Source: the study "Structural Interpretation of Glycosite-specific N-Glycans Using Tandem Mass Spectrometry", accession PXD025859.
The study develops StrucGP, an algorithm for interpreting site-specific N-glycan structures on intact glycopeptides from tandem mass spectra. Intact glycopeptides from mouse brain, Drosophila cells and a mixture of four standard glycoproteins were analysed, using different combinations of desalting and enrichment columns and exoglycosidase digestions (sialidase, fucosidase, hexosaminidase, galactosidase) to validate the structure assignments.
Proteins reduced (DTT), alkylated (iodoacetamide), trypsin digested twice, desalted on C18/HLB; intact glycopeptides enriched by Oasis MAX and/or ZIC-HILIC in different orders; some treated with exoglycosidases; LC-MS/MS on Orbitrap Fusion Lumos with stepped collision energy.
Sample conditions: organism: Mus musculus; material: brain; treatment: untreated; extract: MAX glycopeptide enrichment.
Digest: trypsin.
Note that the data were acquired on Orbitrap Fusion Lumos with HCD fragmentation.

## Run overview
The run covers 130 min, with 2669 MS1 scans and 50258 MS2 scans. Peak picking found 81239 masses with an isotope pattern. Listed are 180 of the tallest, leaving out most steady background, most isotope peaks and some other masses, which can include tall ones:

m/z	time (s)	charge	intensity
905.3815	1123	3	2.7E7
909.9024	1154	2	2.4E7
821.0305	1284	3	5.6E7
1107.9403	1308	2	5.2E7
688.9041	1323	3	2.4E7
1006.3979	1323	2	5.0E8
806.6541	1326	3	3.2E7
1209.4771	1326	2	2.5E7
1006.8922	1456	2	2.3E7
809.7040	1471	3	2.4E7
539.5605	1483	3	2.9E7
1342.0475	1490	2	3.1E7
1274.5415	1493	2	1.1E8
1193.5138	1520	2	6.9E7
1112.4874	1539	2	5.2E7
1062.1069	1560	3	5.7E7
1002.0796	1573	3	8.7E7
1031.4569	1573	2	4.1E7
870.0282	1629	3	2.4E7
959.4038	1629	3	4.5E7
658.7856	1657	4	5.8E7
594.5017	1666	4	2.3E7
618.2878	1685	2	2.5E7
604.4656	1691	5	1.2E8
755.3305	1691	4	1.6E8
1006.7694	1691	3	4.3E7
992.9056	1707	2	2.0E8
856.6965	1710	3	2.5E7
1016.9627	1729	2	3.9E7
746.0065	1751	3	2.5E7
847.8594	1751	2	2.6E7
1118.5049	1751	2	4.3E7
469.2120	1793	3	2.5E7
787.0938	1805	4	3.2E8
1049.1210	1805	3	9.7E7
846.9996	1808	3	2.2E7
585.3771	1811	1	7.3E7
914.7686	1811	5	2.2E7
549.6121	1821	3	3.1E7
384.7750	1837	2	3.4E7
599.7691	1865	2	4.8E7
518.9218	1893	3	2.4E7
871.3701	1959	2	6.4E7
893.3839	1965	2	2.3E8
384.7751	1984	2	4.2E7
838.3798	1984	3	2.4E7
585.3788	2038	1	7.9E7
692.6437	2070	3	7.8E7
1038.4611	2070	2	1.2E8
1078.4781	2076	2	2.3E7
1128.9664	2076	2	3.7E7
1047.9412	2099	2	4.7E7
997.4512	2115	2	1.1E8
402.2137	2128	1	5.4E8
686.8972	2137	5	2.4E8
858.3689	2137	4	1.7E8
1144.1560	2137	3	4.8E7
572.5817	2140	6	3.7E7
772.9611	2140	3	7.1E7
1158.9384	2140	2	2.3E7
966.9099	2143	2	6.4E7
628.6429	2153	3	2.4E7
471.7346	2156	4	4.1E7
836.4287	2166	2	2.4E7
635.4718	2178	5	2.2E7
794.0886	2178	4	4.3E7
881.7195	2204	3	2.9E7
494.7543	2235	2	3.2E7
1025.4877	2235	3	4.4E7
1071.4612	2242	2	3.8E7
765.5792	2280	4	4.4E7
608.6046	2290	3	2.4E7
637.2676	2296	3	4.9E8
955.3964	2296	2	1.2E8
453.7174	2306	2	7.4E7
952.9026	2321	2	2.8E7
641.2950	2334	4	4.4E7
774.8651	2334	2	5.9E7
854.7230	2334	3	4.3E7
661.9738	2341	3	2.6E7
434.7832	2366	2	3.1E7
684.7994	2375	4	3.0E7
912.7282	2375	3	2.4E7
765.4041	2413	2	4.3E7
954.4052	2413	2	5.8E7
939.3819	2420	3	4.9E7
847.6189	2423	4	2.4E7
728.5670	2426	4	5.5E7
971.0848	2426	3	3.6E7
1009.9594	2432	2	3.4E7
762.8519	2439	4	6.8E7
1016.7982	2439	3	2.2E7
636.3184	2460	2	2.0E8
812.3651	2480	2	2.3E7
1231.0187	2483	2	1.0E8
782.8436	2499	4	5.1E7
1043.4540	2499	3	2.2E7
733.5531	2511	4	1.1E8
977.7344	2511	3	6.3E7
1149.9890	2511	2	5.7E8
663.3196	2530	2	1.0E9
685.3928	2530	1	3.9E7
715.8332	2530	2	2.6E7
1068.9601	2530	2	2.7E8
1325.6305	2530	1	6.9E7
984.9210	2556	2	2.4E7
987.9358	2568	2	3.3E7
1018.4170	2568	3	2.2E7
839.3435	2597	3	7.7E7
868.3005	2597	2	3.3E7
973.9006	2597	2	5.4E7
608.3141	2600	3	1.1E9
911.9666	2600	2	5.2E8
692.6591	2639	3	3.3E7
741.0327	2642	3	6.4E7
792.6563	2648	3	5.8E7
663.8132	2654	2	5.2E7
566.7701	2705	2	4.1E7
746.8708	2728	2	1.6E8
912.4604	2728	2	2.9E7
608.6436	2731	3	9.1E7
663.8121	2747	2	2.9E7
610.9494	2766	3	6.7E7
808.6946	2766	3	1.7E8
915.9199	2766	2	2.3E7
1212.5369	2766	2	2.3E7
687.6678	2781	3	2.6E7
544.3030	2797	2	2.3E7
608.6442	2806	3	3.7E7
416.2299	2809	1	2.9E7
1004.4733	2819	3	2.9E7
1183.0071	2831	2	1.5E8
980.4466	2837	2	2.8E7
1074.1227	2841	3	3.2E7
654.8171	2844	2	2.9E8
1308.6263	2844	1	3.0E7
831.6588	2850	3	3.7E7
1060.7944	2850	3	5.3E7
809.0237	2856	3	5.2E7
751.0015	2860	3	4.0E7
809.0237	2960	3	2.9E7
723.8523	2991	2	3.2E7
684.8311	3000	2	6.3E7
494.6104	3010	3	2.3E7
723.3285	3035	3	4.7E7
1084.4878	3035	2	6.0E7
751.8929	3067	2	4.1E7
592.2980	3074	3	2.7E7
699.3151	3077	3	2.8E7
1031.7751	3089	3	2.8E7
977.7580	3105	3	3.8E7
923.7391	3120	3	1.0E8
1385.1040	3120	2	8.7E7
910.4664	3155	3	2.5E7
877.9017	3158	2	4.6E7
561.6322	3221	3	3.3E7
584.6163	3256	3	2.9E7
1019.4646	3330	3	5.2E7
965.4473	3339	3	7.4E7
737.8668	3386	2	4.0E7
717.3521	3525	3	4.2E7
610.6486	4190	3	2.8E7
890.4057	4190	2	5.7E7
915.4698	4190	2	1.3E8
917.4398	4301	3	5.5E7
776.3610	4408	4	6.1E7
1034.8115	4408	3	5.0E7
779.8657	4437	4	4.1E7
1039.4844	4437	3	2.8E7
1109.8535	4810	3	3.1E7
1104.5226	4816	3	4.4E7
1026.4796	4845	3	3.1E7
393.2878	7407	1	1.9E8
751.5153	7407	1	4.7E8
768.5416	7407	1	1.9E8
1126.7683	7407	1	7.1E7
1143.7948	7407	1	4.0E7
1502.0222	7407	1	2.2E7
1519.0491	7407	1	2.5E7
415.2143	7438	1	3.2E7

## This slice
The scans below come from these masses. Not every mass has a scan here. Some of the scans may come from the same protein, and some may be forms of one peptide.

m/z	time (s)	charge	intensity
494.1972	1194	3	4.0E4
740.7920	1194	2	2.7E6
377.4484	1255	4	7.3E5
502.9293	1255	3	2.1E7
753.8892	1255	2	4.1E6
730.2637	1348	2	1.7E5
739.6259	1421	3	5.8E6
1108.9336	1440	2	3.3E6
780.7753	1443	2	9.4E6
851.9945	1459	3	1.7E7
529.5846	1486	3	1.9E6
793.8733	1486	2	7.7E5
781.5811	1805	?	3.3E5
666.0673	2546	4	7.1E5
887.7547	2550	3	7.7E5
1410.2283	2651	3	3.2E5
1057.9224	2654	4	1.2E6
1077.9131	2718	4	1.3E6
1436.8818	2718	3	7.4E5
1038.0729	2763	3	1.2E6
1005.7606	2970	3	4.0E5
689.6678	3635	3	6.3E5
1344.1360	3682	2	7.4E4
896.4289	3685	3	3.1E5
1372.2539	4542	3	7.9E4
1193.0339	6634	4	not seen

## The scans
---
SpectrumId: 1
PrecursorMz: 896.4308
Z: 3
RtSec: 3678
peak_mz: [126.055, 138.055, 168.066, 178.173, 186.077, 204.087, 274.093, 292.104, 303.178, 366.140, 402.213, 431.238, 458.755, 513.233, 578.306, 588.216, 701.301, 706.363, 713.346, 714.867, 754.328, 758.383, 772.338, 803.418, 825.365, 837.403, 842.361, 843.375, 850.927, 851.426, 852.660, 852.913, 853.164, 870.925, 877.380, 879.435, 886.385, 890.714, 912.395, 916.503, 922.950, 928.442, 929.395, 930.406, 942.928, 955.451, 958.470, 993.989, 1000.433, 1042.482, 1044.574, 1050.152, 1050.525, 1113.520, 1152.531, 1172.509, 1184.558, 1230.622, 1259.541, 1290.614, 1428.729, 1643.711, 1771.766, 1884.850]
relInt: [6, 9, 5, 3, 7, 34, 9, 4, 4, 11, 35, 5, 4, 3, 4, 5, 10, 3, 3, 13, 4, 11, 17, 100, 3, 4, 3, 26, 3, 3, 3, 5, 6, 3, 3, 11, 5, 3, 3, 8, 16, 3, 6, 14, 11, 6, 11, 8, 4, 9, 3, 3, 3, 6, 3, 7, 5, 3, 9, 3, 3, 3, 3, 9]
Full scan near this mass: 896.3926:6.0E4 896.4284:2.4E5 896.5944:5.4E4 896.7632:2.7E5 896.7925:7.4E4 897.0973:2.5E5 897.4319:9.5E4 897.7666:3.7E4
Candidate peptides: {"EAEEELAASGGQSPTGEQIPQFQQR": 0.99}
Source protein: Microtubule-actin cross-linking factor 1, isoforms 1/2/3/4 (Macf1, Q9QXZ0)
What each peak is: y2 (303.178), y6++ (402.213), y3 (431.238), y7++ (458.755), internal-PTGEQ (513.233), y4 (578.306), b5 (588.216), b6 (701.301), y5 (706.363), y12++ (714.867), b7-H2O (754.328), y13++ (758.383), b7 (772.338), y6 (803.418), b8-H2O (825.365), b8 (843.375), y15++ (850.927), y15++ 13C (851.426), y16-NH3++ (870.925), y16++ (879.435), b9-H2O (912.395), y7 (916.503), y17++ (922.950), b9 (930.406), y18++ (958.470), y19++ (993.989), y20++ (1050.525), b12 (1172.509), y10 (1230.622), b13 (1259.541), y12 (1428.729), b17 (1643.711), b18 (1771.766), b19 (1884.850)

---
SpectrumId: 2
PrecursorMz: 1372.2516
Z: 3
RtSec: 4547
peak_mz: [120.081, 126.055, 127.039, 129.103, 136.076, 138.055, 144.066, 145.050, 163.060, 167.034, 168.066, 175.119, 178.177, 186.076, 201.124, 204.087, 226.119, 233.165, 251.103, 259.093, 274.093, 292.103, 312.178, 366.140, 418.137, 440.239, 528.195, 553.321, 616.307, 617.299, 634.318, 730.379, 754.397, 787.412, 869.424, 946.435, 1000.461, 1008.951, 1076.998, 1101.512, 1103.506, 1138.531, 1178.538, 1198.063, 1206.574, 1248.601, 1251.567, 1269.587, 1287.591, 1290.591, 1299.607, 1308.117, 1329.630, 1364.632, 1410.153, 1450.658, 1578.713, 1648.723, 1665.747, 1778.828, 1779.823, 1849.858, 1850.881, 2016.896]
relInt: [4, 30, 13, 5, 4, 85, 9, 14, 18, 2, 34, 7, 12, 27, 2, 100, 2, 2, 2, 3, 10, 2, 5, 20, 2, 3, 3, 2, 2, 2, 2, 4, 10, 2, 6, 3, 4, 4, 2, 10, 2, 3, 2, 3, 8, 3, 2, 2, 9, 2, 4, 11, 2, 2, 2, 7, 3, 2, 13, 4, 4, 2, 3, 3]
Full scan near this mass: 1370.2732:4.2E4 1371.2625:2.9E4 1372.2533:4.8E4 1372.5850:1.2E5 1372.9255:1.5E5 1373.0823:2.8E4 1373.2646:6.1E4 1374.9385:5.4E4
Candidate peptides: {"FLNSTAISQYWTMDSNLQHR carrying about 1703 Da of N-glycan of unsettled composition": 0.90}
Source protein: BMP/retinoic acid-inducible neural-specific protein 2 (Brinp2, Q6DFY8)
What each peak is: immonium F (120.081), immonium Y (136.076), HexNAc fragment (138.055), HexNAc fragment (144.066), HexNAc-2H2O (168.066), y1 (175.119), HexNAc-H2O (186.076), internal-IS (201.124), HexNAc (204.087), a2 (233.165), y2 (312.178), HexHexNAc (366.140), y3 (440.239), Hex2HexNAc (528.195), y4 (553.321), b6-H2O (616.307), b6-NH3 (617.299), b6 (634.318), b7-NH3 (730.379), y6 (754.397), y7 (869.424), y8 (1000.461), y9 (1101.512), Y0++ (1206.574), y10-H2O (1269.587), y10 (1287.591), Y1++ (1308.117), y11 (1450.658), y12 (1578.713), y13-NH3 (1648.723), y13 (1665.747), y14 (1778.828), y14 13C (1779.823), y15 (1849.858)

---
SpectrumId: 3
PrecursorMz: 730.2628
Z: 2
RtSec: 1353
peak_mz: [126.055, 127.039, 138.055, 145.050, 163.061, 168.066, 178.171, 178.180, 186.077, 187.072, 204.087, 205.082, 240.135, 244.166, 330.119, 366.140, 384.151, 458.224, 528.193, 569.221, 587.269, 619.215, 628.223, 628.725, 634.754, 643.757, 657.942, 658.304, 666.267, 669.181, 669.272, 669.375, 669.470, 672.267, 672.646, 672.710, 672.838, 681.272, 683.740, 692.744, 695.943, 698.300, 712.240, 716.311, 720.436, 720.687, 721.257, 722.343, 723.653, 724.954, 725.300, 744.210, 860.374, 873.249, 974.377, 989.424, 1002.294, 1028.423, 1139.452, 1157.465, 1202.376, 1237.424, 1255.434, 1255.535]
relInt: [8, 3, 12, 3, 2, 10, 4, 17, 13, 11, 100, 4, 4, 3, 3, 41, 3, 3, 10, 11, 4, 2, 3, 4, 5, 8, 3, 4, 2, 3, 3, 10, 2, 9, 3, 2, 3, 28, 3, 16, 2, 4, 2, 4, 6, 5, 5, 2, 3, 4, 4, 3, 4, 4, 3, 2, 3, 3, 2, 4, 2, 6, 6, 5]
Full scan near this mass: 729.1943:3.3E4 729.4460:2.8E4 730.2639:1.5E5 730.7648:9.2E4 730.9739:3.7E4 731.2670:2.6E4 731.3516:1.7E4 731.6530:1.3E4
Candidate peptides: {"EKAEEEGGS[+79.9663]EEEG": 0.99}
Source protein: Neurofilament medium polypeptide (Nefm, P08553)
What each peak is: y2-H2O (187.072), y2 (205.082), b2-H2O (240.135), b4 (458.224), b5 (587.269), b11-H2O++ (619.215), b11++ (628.223), b11++ 13C (628.725), b12-H3PO4++ (643.757), y6-H2O (669.181), prec-H3PO4++ (681.272), b12-H2O++ (683.740), b12++ (692.744), b6-H2O (698.300), b6 (716.311), prec-H2O++ (721.257), y7 (744.210), y8 (873.249), y9 (1002.294), b10-H3PO4 (1028.423), b11-H3PO4 (1157.465), y11 (1202.376), b11-H2O (1237.424), b11 (1255.434)

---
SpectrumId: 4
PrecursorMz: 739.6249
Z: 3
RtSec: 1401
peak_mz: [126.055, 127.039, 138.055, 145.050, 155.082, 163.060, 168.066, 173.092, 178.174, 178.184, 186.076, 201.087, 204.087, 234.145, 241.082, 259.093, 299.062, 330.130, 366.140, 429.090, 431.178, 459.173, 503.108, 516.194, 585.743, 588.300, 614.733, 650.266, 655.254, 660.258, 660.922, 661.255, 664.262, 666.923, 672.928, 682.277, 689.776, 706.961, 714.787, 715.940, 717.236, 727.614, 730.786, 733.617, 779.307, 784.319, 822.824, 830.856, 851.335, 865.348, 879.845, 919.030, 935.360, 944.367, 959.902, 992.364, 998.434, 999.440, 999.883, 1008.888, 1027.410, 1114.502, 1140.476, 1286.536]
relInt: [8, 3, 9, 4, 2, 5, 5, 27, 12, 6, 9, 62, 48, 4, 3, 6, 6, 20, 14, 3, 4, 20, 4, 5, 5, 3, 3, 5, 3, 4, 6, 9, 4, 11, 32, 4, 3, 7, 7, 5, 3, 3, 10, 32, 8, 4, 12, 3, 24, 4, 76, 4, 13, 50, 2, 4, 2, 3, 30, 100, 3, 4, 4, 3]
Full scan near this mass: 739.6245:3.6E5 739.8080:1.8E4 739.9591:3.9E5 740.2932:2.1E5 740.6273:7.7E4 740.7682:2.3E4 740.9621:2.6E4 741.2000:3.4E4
Candidate peptides: {"AEEEGGSEEEGSDRS[+79.9663]PQESK": 0.80, "AEEEGGSEEEGS[+79.9663]DRSPQESK": 0.15}
Source protein: Neurofilament medium polypeptide (Nefm, P08553)
What each peak is under the best match: a2 (173.092), b2 (201.087), y2 (234.145), internal-EE-H2O (241.082), internal-EE (259.093), b3 (330.130), a4 (431.178), b4 (459.173), b5 (516.194), y10++ (585.743), y5 (588.300), y11++ (650.266), y18+++ (672.928), prec-H3PO4+++ (706.961), y12++ (714.787), y19+++ (715.940), prec-H2O+++ (733.617), y13++ (779.307), y14++ (822.824), y16-H3PO4++ (830.856), y15++ (851.335), y16++ (879.845), y17-H2O++ (935.360), y17++ (944.367), y18-H3PO4++ (959.902), b18++ (992.364), y18-H2O++ (999.883), y18++ (1008.888)

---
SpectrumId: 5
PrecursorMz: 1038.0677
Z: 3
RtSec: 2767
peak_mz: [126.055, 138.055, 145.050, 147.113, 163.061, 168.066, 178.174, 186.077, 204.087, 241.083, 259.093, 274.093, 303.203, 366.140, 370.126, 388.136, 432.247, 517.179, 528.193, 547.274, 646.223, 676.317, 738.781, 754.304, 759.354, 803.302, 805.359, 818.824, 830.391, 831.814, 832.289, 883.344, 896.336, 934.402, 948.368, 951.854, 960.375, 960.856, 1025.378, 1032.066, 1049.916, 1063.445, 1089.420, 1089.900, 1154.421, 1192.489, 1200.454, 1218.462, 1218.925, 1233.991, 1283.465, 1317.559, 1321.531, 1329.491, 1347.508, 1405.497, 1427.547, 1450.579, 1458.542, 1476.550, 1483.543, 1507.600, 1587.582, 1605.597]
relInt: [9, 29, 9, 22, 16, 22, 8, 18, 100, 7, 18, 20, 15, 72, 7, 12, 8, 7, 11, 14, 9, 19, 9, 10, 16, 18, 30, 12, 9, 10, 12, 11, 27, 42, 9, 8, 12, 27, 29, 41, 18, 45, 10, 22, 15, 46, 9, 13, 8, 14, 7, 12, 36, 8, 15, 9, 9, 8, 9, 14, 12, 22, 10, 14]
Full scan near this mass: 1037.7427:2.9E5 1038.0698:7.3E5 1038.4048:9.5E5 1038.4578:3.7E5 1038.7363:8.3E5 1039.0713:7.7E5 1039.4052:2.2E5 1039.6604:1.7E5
Candidate peptides: {"EEEEEGEKEEEEEGQ[+0.9840]EEEEEEDEGVK": 0.99}
Source protein: Neurofilament medium polypeptide (Nefm, P08553)
What each peak is: y1 (147.113), b2-H2O (241.083), b2 (259.093), y3 (303.203), b3-H2O (370.126), b3 (388.136), y4 (432.247), b4 (517.179), y5 (547.274), b5 (646.223), y6 (676.317), b12++ (738.781), y13++ (754.304), b13++ (803.302), y7 (805.359), y14++ (818.824), b14++ (831.814), b7 (832.289), y15++ (883.344), b15++ (896.336), y8 (934.402), b16-H2O++ (951.854), b8 (960.375), b16++ (960.856), b17++ (1025.378), prec-H2O+++ (1032.066), y9 (1063.445), b9 (1089.420), b18++ (1089.900), b19++ (1154.421), y10 (1192.489), b10-H2O (1200.454), b10 (1218.462), y21++ (1233.991), b21++ (1283.465), y11 (1321.531), b11-H2O (1329.491), b11 (1347.508), b23++ (1405.497), y24++ (1427.547), y12 (1450.579), b12-H2O (1458.542), b12 (1476.550), b25++ (1483.543), y13 (1507.600), b13-H2O (1587.582), b13 (1605.597)

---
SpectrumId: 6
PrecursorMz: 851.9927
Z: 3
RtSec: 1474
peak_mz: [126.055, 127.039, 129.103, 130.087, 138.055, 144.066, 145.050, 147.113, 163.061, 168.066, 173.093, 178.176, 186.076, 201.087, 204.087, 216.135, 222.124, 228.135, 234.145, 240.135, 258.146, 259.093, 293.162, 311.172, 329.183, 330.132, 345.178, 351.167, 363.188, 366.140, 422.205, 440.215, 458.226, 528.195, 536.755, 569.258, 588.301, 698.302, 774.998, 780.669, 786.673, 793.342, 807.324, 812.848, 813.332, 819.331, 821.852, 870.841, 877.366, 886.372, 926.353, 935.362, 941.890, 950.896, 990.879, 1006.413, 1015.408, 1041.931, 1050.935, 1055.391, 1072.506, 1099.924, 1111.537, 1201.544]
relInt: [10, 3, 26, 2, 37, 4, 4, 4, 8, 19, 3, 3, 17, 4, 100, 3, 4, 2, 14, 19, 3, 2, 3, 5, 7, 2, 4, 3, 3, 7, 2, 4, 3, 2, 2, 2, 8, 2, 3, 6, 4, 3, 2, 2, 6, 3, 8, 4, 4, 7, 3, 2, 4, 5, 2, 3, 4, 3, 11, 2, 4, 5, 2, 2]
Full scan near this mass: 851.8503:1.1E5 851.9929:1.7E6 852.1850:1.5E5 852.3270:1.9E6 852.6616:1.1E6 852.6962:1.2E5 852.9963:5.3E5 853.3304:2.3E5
Candidate peptides: {"EKAEEEGGS[+79.9663]EEEGSDRS[+79.9663]PQESK": 0.75, "EKAEEEGGS[+79.9663]EEEGS[+79.9663]DRSPQESK": 0.20}
Source protein: Neurofilament medium polypeptide (Nefm, P08553)
What each peak is under the best match: y1-H2O (129.103), y1-NH3 (130.087), y1 (147.113), y3-H2O++ (173.093), y2-H2O (216.135), y2 (234.145), b2-H2O (240.135), b2 (258.146), b3-H2O (311.172), b3 (329.183), internal-AEE (330.132), y3-H2O (345.178), y3 (363.188), b4-H2O (440.215), b4 (458.226), y10-H3PO4++ (536.755), b5-H2O (569.258), y5 (588.301), b6-H2O (698.302), b8-NH3 (813.332), prec-H3PO4+++ (819.331), y16-H3PO4++ (870.841), y17-H3PO4++ (935.362), y10-H3PO4 (1072.506), y20-H3PO4++ (1099.924), y11-H3PO4 (1201.544)

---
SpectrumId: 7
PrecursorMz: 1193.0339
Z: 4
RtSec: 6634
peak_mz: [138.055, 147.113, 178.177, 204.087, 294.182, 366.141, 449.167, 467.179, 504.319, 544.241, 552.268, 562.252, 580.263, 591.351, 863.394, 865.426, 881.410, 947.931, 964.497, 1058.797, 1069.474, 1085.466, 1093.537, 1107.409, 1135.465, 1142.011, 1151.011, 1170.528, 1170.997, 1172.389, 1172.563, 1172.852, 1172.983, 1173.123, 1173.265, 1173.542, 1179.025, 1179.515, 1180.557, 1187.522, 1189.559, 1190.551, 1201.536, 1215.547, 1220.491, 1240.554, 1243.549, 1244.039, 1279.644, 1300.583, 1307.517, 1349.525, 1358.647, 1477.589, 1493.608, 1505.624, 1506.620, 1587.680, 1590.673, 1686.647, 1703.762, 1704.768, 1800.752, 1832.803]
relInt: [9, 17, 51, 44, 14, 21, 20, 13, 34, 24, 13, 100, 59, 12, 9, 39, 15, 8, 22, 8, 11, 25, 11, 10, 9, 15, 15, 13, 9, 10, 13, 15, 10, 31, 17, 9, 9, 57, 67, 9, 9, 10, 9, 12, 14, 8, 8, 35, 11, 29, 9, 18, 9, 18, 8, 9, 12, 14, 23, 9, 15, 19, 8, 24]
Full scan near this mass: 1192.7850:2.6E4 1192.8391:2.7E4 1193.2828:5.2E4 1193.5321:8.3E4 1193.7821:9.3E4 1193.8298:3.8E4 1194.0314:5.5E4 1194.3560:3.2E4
Candidate peptides: unknown

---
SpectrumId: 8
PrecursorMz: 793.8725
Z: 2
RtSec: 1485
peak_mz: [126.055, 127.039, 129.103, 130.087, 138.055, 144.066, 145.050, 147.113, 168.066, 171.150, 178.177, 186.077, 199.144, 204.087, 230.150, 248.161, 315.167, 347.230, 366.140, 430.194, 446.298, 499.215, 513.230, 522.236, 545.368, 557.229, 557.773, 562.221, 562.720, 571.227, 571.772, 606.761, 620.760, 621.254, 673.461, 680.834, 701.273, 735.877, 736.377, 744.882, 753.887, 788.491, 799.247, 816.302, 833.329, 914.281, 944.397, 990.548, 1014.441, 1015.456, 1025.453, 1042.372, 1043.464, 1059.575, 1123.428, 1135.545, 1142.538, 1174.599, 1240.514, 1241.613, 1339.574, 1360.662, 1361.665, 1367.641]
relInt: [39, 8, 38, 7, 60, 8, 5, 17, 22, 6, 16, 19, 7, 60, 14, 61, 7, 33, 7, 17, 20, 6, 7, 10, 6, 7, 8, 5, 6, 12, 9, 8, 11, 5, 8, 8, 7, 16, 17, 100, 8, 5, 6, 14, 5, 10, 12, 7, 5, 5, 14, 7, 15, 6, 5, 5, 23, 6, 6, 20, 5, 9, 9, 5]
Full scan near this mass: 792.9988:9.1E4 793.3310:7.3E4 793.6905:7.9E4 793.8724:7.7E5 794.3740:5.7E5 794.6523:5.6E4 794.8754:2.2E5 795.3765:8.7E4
Candidate peptides: {"KGEDS[+79.9663]SDDKVVVTK": 0.95}
Source protein: Neurofilament medium polypeptide (Nefm, P08553)
What each peak is: y1-H2O (129.103), y1-NH3 (130.087), y1 (147.113), internal-VV-CO (171.150), internal-VV (199.144), y2-H2O (230.150), y2 (248.161), b3 (315.167), y3 (347.230), b4 (430.194), y4 (446.298), b5-H3PO4 (499.215), b10-H3PO4++ (522.236), y5 (545.368), b10-H2O++ (562.221), b10-H2O++ 13C (562.720), b10++ (571.227), b11-H3PO4++ (571.772), b11++ (620.760), y6 (673.461), y13-H3PO4++ (680.834), b7-H3PO4 (701.273), prec-H3PO4++ (744.882), y7 (788.491), b7 (799.247), b8-H3PO4 (816.302), b8 (914.281), b9-H3PO4 (944.397), y9 (990.548), b9 (1042.372), b10-H3PO4 (1043.464), y10-H3PO4 (1059.575), b10-H2O (1123.428), b11-H3PO4 (1142.538), y11-H3PO4 (1174.599), b11 (1240.514), b12-H3PO4 (1241.613), b12 (1339.574), y13-H3PO4 (1360.662), y13-H3PO4 13C (1361.665)

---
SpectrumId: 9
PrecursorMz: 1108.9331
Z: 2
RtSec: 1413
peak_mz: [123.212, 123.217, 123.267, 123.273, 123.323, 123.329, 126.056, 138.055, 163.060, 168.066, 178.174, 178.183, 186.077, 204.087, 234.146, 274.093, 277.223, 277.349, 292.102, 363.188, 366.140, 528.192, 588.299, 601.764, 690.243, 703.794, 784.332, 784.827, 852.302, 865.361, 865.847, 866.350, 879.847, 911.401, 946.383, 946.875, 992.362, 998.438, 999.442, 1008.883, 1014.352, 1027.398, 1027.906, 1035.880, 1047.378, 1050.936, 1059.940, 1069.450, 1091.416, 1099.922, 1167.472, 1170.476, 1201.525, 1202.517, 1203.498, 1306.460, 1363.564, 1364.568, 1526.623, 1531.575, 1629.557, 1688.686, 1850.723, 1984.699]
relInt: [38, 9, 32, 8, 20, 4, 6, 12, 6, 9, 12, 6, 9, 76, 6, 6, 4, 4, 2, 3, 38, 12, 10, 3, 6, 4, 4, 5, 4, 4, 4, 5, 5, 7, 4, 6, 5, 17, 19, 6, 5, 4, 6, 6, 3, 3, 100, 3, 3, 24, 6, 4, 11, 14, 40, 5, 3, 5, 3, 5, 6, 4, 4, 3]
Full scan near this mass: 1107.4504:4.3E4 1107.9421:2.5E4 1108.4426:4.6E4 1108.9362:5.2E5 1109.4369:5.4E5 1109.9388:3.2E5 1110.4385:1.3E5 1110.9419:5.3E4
Candidate peptides: {"AEEEGGSEEEGSDRS[+79.9663]PQESK": 0.90}
Source protein: Neurofilament medium polypeptide (Nefm, P08553)
What each peak is: y2 (234.146), y3 (363.188), y5 (588.299), y16++ (879.847), y7 (911.401), b18++ (992.362), y18++ (1008.883), b19++ (1035.880), b10 (1047.378), prec-H3PO4++ (1059.940), prec-H2O++ (1099.922), y10 (1170.476), b13 (1306.460), b15-H3PO4 (1531.575), b15 (1629.557)

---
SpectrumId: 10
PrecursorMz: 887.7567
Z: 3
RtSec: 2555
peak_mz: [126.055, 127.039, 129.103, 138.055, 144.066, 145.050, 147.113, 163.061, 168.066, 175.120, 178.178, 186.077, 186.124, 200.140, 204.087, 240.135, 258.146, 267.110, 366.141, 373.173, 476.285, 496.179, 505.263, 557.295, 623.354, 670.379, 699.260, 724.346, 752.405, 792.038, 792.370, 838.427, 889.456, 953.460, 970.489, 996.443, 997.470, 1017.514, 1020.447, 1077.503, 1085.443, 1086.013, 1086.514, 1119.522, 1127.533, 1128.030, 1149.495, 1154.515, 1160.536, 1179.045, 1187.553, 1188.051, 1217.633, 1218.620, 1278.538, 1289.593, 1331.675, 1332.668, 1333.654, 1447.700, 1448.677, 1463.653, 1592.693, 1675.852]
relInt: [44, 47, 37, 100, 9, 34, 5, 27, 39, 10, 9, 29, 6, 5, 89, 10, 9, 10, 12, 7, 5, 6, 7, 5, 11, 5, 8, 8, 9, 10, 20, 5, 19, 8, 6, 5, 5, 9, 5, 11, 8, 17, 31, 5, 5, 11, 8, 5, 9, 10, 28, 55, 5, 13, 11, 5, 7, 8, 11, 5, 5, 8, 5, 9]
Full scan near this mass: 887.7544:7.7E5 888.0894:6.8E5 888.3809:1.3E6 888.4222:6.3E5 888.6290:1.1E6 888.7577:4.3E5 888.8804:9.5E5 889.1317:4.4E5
Candidate peptides: {"KEDIAINGEVEGKEEEEQETQEK": 0.90}
Source protein: Neurofilament medium polypeptide (Nefm, P08553)
What each peak is: y1-H2O (129.103), y1 (147.113), b2-H2O (240.135), b2 (258.146), b3 (373.173), y4 (505.263), b5 (557.295), b6 (670.379), b9-NH3 (953.460), b9 (970.489), y17++ (996.443), y8 (1020.447), y9 (1149.495), y10 (1278.538), y12 (1463.653), y13 (1592.693)

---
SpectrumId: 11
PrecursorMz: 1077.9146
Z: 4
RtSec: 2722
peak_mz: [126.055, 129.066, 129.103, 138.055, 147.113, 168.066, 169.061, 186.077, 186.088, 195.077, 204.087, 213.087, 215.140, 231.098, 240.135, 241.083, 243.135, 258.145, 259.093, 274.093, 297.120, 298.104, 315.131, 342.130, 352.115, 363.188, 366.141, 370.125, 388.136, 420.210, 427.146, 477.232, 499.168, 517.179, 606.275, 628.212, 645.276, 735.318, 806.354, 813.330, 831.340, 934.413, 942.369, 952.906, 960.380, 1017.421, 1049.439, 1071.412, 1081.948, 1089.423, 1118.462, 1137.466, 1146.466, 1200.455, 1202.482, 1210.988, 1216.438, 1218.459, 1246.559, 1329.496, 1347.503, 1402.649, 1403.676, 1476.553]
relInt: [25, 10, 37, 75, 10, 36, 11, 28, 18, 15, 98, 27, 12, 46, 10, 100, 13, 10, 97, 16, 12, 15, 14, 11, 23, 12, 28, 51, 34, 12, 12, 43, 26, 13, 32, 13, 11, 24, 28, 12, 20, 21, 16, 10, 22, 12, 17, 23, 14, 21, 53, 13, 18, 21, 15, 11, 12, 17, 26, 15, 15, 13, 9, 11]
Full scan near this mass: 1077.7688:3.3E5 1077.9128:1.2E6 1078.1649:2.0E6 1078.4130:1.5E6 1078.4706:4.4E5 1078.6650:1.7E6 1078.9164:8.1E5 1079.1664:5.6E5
Relative to scan 5, the neutral mass is about 1196.45 Da heavier. Recurring here: that scan's b3, b4, b8, b9, b10, b11, b12 and y1.
Candidate peptides: {"EEEEEGEKEEEEEGQEEEEEEDEGVKS[+79.9663]DQAEEGGSEK": 0.95}
Source protein: Neurofilament medium polypeptide (Nefm, P08553)
What each peak is: y1-H2O (129.103), y1 (147.113), internal-GQ (186.088), a2 (231.098), b2-H2O (241.083), y2-H2O (258.145), b2 (259.093), internal-EGQ-H2O (297.120), internal-EGQ (315.131), y3 (363.188), b3-H2O (370.125), b3 (388.136), y4 (420.210), y5 (477.232), b4-H2O (499.168), b4 (517.179), y6 (606.275), b5-H2O (628.212), y7 (735.318), y8 (806.354), y9 (934.413), b8-H2O (942.369), y18-H3PO4++ (952.906), b8 (960.380), y19-H3PO4++ (1017.421), y10 (1049.439), b9-H2O (1071.412), y20-H3PO4++ (1081.948), b9 (1089.423), y11-H3PO4 (1118.462), y21-H3PO4++ (1146.466), b10-H2O (1200.455), y22-H3PO4++ (1210.988), y11 (1216.438), b10 (1218.459), y12-H3PO4 (1246.559), b11-H2O (1329.496), b11 (1347.503), y14-H3PO4 (1402.649), b12 (1476.553)

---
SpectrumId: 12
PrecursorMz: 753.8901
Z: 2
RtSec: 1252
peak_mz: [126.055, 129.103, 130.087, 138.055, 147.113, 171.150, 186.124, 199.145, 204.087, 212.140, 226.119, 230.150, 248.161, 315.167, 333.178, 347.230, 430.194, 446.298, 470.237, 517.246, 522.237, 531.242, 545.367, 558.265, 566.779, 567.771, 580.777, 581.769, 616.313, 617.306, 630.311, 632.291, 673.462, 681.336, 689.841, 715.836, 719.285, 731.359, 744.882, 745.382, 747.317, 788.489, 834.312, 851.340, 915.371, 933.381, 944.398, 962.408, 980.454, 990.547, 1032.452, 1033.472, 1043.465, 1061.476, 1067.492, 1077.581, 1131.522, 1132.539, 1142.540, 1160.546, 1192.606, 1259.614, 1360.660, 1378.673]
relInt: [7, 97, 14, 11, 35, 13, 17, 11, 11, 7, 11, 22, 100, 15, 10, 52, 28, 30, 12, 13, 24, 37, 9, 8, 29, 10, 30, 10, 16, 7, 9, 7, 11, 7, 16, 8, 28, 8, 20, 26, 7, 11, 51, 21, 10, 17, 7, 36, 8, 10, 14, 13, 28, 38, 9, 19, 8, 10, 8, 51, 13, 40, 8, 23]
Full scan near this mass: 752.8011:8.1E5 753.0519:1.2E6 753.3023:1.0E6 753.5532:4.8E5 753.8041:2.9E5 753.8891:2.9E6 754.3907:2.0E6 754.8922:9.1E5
Relative to scan 8, this peptide measures about 79.96 Da lighter. Shared peaks include scan 8's y1, y2, y3, y4, y5, y6, y7 and y9. Moved by the same mass, divided by the ion's charge: that scan's b7 to 719.285, b8 to 834.312, b9 to 962.408, b10++ to 531.242, b11 to 1160.546.
Candidate peptides: {"KGEDSSDDKVVVTK": 0.99}
Source protein: Neurofilament medium polypeptide (Nefm, P08553)
What each peak is: y1-H2O (129.103), y1-NH3 (130.087), y1 (147.113), internal-VV-CO (171.150), b2 (186.124), internal-VV (199.145), y2-H2O (230.150), y2 (248.161), b3 (315.167), y3 (347.230), b4 (430.194), y4 (446.298), b10-H2O++ (522.237), b10++ (531.242), y5 (545.367), b11++ (580.777), b12++ (630.311), y6 (673.462), y13++ (689.841), b7 (719.285), prec-H2O++ (744.882), prec-NH3++ (745.382), y7 (788.489), b8 (834.312), b9-H2O (944.398), b9 (962.408), y9 (990.547), b10-H2O (1043.465), b10 (1061.476), y10 (1077.581), b11-H2O (1142.540), b11 (1160.546), y11 (1192.606), b12 (1259.614), b13 (1360.660), y13 (1378.673)

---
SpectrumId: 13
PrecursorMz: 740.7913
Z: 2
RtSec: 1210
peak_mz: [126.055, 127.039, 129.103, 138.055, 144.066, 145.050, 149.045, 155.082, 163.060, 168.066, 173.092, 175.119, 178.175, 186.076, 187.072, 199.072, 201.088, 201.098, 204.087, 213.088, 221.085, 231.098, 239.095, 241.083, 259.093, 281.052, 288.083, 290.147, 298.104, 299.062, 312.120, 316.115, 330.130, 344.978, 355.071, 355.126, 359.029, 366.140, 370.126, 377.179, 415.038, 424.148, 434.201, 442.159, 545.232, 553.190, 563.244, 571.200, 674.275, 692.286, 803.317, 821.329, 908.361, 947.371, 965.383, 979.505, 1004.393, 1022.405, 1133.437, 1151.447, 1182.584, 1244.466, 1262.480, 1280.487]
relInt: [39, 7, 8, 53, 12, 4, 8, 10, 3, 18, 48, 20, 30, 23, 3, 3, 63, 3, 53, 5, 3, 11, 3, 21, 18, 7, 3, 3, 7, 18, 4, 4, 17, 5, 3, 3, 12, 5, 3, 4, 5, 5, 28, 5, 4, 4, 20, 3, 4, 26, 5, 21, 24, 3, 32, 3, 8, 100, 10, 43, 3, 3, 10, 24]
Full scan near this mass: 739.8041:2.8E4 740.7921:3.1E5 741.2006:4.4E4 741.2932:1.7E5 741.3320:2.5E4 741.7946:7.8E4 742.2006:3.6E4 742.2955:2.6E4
Candidate peptides: {"AEEEGGSEEEGSDR": 0.99}
Source protein: Neurofilament medium polypeptide (Nefm, P08553)
What each peak is: a2 (173.092), y1 (175.119), internal-EG (187.072), b2 (201.088), internal-EE-CO (231.098), internal-EE-H2O (241.083), internal-EE (259.093), y2 (290.147), internal-EEG-H2O (298.104), b3-H2O (312.120), internal-EEG (316.115), b3 (330.130), y3 (377.179), y4 (434.201), y5-H2O (545.232), y5 (563.244), y6-H2O (674.275), y6 (692.286), y7-H2O (803.317), y7 (821.329), y8 (908.361), y9-H2O (947.371), y9 (965.383), y10-H2O (1004.393), y10 (1022.405), y11-H2O (1133.437), y11 (1151.447), y12-H2O (1262.480), y12 (1280.487)

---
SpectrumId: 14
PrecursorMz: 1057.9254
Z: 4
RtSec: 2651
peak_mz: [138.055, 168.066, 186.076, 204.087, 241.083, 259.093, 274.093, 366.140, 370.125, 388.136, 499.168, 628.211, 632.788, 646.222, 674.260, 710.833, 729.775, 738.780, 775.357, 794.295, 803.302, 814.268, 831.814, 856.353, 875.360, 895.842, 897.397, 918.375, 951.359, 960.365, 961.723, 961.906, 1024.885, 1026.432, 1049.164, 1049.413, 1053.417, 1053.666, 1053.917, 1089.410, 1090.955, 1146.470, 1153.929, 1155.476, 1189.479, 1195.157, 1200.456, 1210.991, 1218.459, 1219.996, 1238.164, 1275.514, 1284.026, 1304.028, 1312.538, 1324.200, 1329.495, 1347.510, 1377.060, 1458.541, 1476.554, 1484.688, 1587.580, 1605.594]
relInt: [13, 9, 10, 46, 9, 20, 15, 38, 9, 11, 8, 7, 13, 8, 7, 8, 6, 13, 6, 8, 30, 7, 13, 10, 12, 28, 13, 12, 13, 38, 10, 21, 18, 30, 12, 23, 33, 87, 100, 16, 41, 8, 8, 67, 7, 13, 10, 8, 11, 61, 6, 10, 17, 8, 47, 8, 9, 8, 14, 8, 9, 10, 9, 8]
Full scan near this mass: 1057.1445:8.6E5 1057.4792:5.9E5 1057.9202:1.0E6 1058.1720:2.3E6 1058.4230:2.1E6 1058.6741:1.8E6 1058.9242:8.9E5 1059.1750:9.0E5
Compared with scan 11, this peptide measures about 79.96 Da lighter. Shared peaks include that scan's b2, b3, b10, b11 and b12.
Candidate peptides: {"EEEEEGEKEEEEEGQEEEEEEDEGVKSDQAEEGGSEK": 0.99}
Source protein: Neurofilament medium polypeptide (Nefm, P08553)
What each peak is: b2-H2O (241.083), b2 (259.093), b3-H2O (370.125), b3 (388.136), b4-H2O (499.168), b5-H2O (628.211), y12++ (632.788), b5 (646.222), b11++ (674.260), y14++ (710.833), b12-H2O++ (729.775), b12++ (738.780), y15++ (775.357), b13-H2O++ (794.295), b13++ (803.302), b7-H2O (814.268), b14++ (831.814), y23+++ (856.353), y24+++ (875.360), b15++ (895.842), y17++ (897.397), y25+++ (918.375), b16-H2O++ (951.359), y18++ (961.906), b17++ (1024.885), y19++ (1026.432), prec-H2O++++ (1053.417), prec-NH3++++ (1053.666), prec-NH3++++ 13C (1053.917), y20++ (1090.955), y21-H2O++ (1146.470), b19++ (1153.929), y21++ (1155.476), y32+++ (1195.157), b10-H2O (1200.456), y22-H2O++ (1210.991), b10 (1218.459), y22++ (1219.996), y33+++ (1238.164), y23-NH3++ (1275.514), y23++ (1284.026), y24-NH3++ (1304.028), y24++ (1312.538), y35+++ (1324.200), b11-H2O (1329.495), b11 (1347.510), y25++ (1377.060), b12-H2O (1458.541), b12 (1476.554), b13-H2O (1587.580), b13 (1605.594)

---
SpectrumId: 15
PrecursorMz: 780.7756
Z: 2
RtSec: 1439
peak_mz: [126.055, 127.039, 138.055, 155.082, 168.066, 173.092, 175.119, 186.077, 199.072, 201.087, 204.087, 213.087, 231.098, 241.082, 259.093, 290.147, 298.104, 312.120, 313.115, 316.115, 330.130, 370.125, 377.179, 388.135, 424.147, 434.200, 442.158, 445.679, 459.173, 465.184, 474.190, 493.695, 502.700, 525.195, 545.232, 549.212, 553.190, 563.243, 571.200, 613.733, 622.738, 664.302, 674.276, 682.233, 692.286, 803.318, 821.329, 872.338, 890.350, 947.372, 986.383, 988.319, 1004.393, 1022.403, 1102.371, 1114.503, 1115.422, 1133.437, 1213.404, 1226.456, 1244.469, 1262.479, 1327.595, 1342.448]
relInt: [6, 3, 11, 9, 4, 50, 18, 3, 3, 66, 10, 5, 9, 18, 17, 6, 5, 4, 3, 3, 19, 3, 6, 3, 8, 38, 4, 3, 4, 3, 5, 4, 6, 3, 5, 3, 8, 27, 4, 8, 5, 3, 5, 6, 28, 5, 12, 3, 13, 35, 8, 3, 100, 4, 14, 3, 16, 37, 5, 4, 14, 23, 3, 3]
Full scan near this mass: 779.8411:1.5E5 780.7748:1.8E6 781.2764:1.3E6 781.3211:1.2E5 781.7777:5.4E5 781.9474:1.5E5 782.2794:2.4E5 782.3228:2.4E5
Against scan 13, the neutral mass is about 79.97 Da heavier. Shared peaks include scan 13's b3, y1, y2, y3, y4, y5, y6 and y7. Shifted by that mass: scan 13's y8 to 988.319, y10 to 1102.371.
Candidate peptides: {"AEEEGGS[+79.9663]EEEGSDR": 0.99}
Source protein: Neurofilament medium polypeptide (Nefm, P08553)
What each peak is: a2 (173.092), y1 (175.119), b2 (201.087), internal-EE-CO (231.098), internal-EE-H2O (241.082), internal-EE (259.093), y2 (290.147), internal-EEG-H2O (298.104), b3-H2O (312.120), internal-EEG (316.115), b3 (330.130), internal-EEE-H2O (370.125), y3 (377.179), internal-EEE (388.135), y4 (434.200), y8-H3PO4++ (445.679), b4 (459.173), y9-H3PO4++ (474.190), y10-H3PO4++ (502.700), y5-H2O (545.232), y5 (563.243), y6-H2O (674.276), y6 (692.286), y7-H2O (803.318), y7 (821.329), y8-H3PO4 (890.350), y9-H3PO4 (947.372), y8 (988.319), y10-H3PO4 (1004.393), y10 (1102.371), y11-H3PO4 (1133.437), y11-H2O (1213.404), y12-H3PO4 (1262.479), y12-H2O (1342.448)

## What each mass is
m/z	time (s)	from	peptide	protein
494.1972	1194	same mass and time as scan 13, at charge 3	AEEEGGSEEEGSDR	Nefm
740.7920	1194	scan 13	AEEEGGSEEEGSDR	Nefm
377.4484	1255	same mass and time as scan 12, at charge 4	KGEDSSDDKVVVTK	Nefm
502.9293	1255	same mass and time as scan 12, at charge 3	KGEDSSDDKVVVTK	Nefm
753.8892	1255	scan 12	KGEDSSDDKVVVTK	Nefm
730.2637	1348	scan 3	EKAEEEGGS[+79.9663]EEEG	Nefm
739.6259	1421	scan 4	AEEEGGSEEEGSDRS[+79.9663]PQESK (site uncertain)	Nefm
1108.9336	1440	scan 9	AEEEGGSEEEGSDRS[+79.9663]PQESK	Nefm
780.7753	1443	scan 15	AEEEGGS[+79.9663]EEEGSDR	Nefm
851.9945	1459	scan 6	EKAEEEGGS[+79.9663]EEEGSDRS[+79.9663]PQESK (site uncertain)	Nefm
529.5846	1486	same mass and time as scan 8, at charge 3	KGEDS[+79.9663]SDDKVVVTK	Nefm
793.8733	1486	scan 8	KGEDS[+79.9663]SDDKVVVTK	Nefm
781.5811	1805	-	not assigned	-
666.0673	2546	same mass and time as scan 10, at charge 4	KEDIAINGEVEGKEEEEQETQEK	Nefm
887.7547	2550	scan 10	KEDIAINGEVEGKEEEEQETQEK	Nefm
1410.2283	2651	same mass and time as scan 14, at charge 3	EEEEEGEKEEEEEGQEEEEEEDEGVKSDQAEEGGSEK	Nefm
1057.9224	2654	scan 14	EEEEEGEKEEEEEGQEEEEEEDEGVKSDQAEEGGSEK	Nefm
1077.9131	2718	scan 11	EEEEEGEKEEEEEGQEEEEEEDEGVKS[+79.9663]DQAEEGGSEK	Nefm
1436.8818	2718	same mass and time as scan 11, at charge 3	EEEEEGEKEEEEEGQEEEEEEDEGVKS[+79.9663]DQAEEGGSEK	Nefm
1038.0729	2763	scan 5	EEEEEGEKEEEEEGQ[+0.9840]EEEEEEDEGVK	Nefm
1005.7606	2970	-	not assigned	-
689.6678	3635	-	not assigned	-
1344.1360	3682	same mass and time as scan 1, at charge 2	EAEEELAASGGQSPTGEQIPQFQQR	Macf1
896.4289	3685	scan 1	EAEEELAASGGQSPTGEQIPQFQQR	Macf1
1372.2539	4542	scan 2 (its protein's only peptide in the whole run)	FLNSTAISQYWTMDSNLQHR plus an N-glycan near 1703 Da; its composition is open	Brinp2 (rests on one peptide)
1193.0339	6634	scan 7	not assigned	-

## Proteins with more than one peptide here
- Scans 3, 4, 5, 6, 8, 9, 10, 11, 12, 13, 14 and 15: 8 peptides of Neurofilament medium polypeptide (Nefm, P08553). These scans cover residues 511-547, 707-751 and 775-788 of its 848 residues.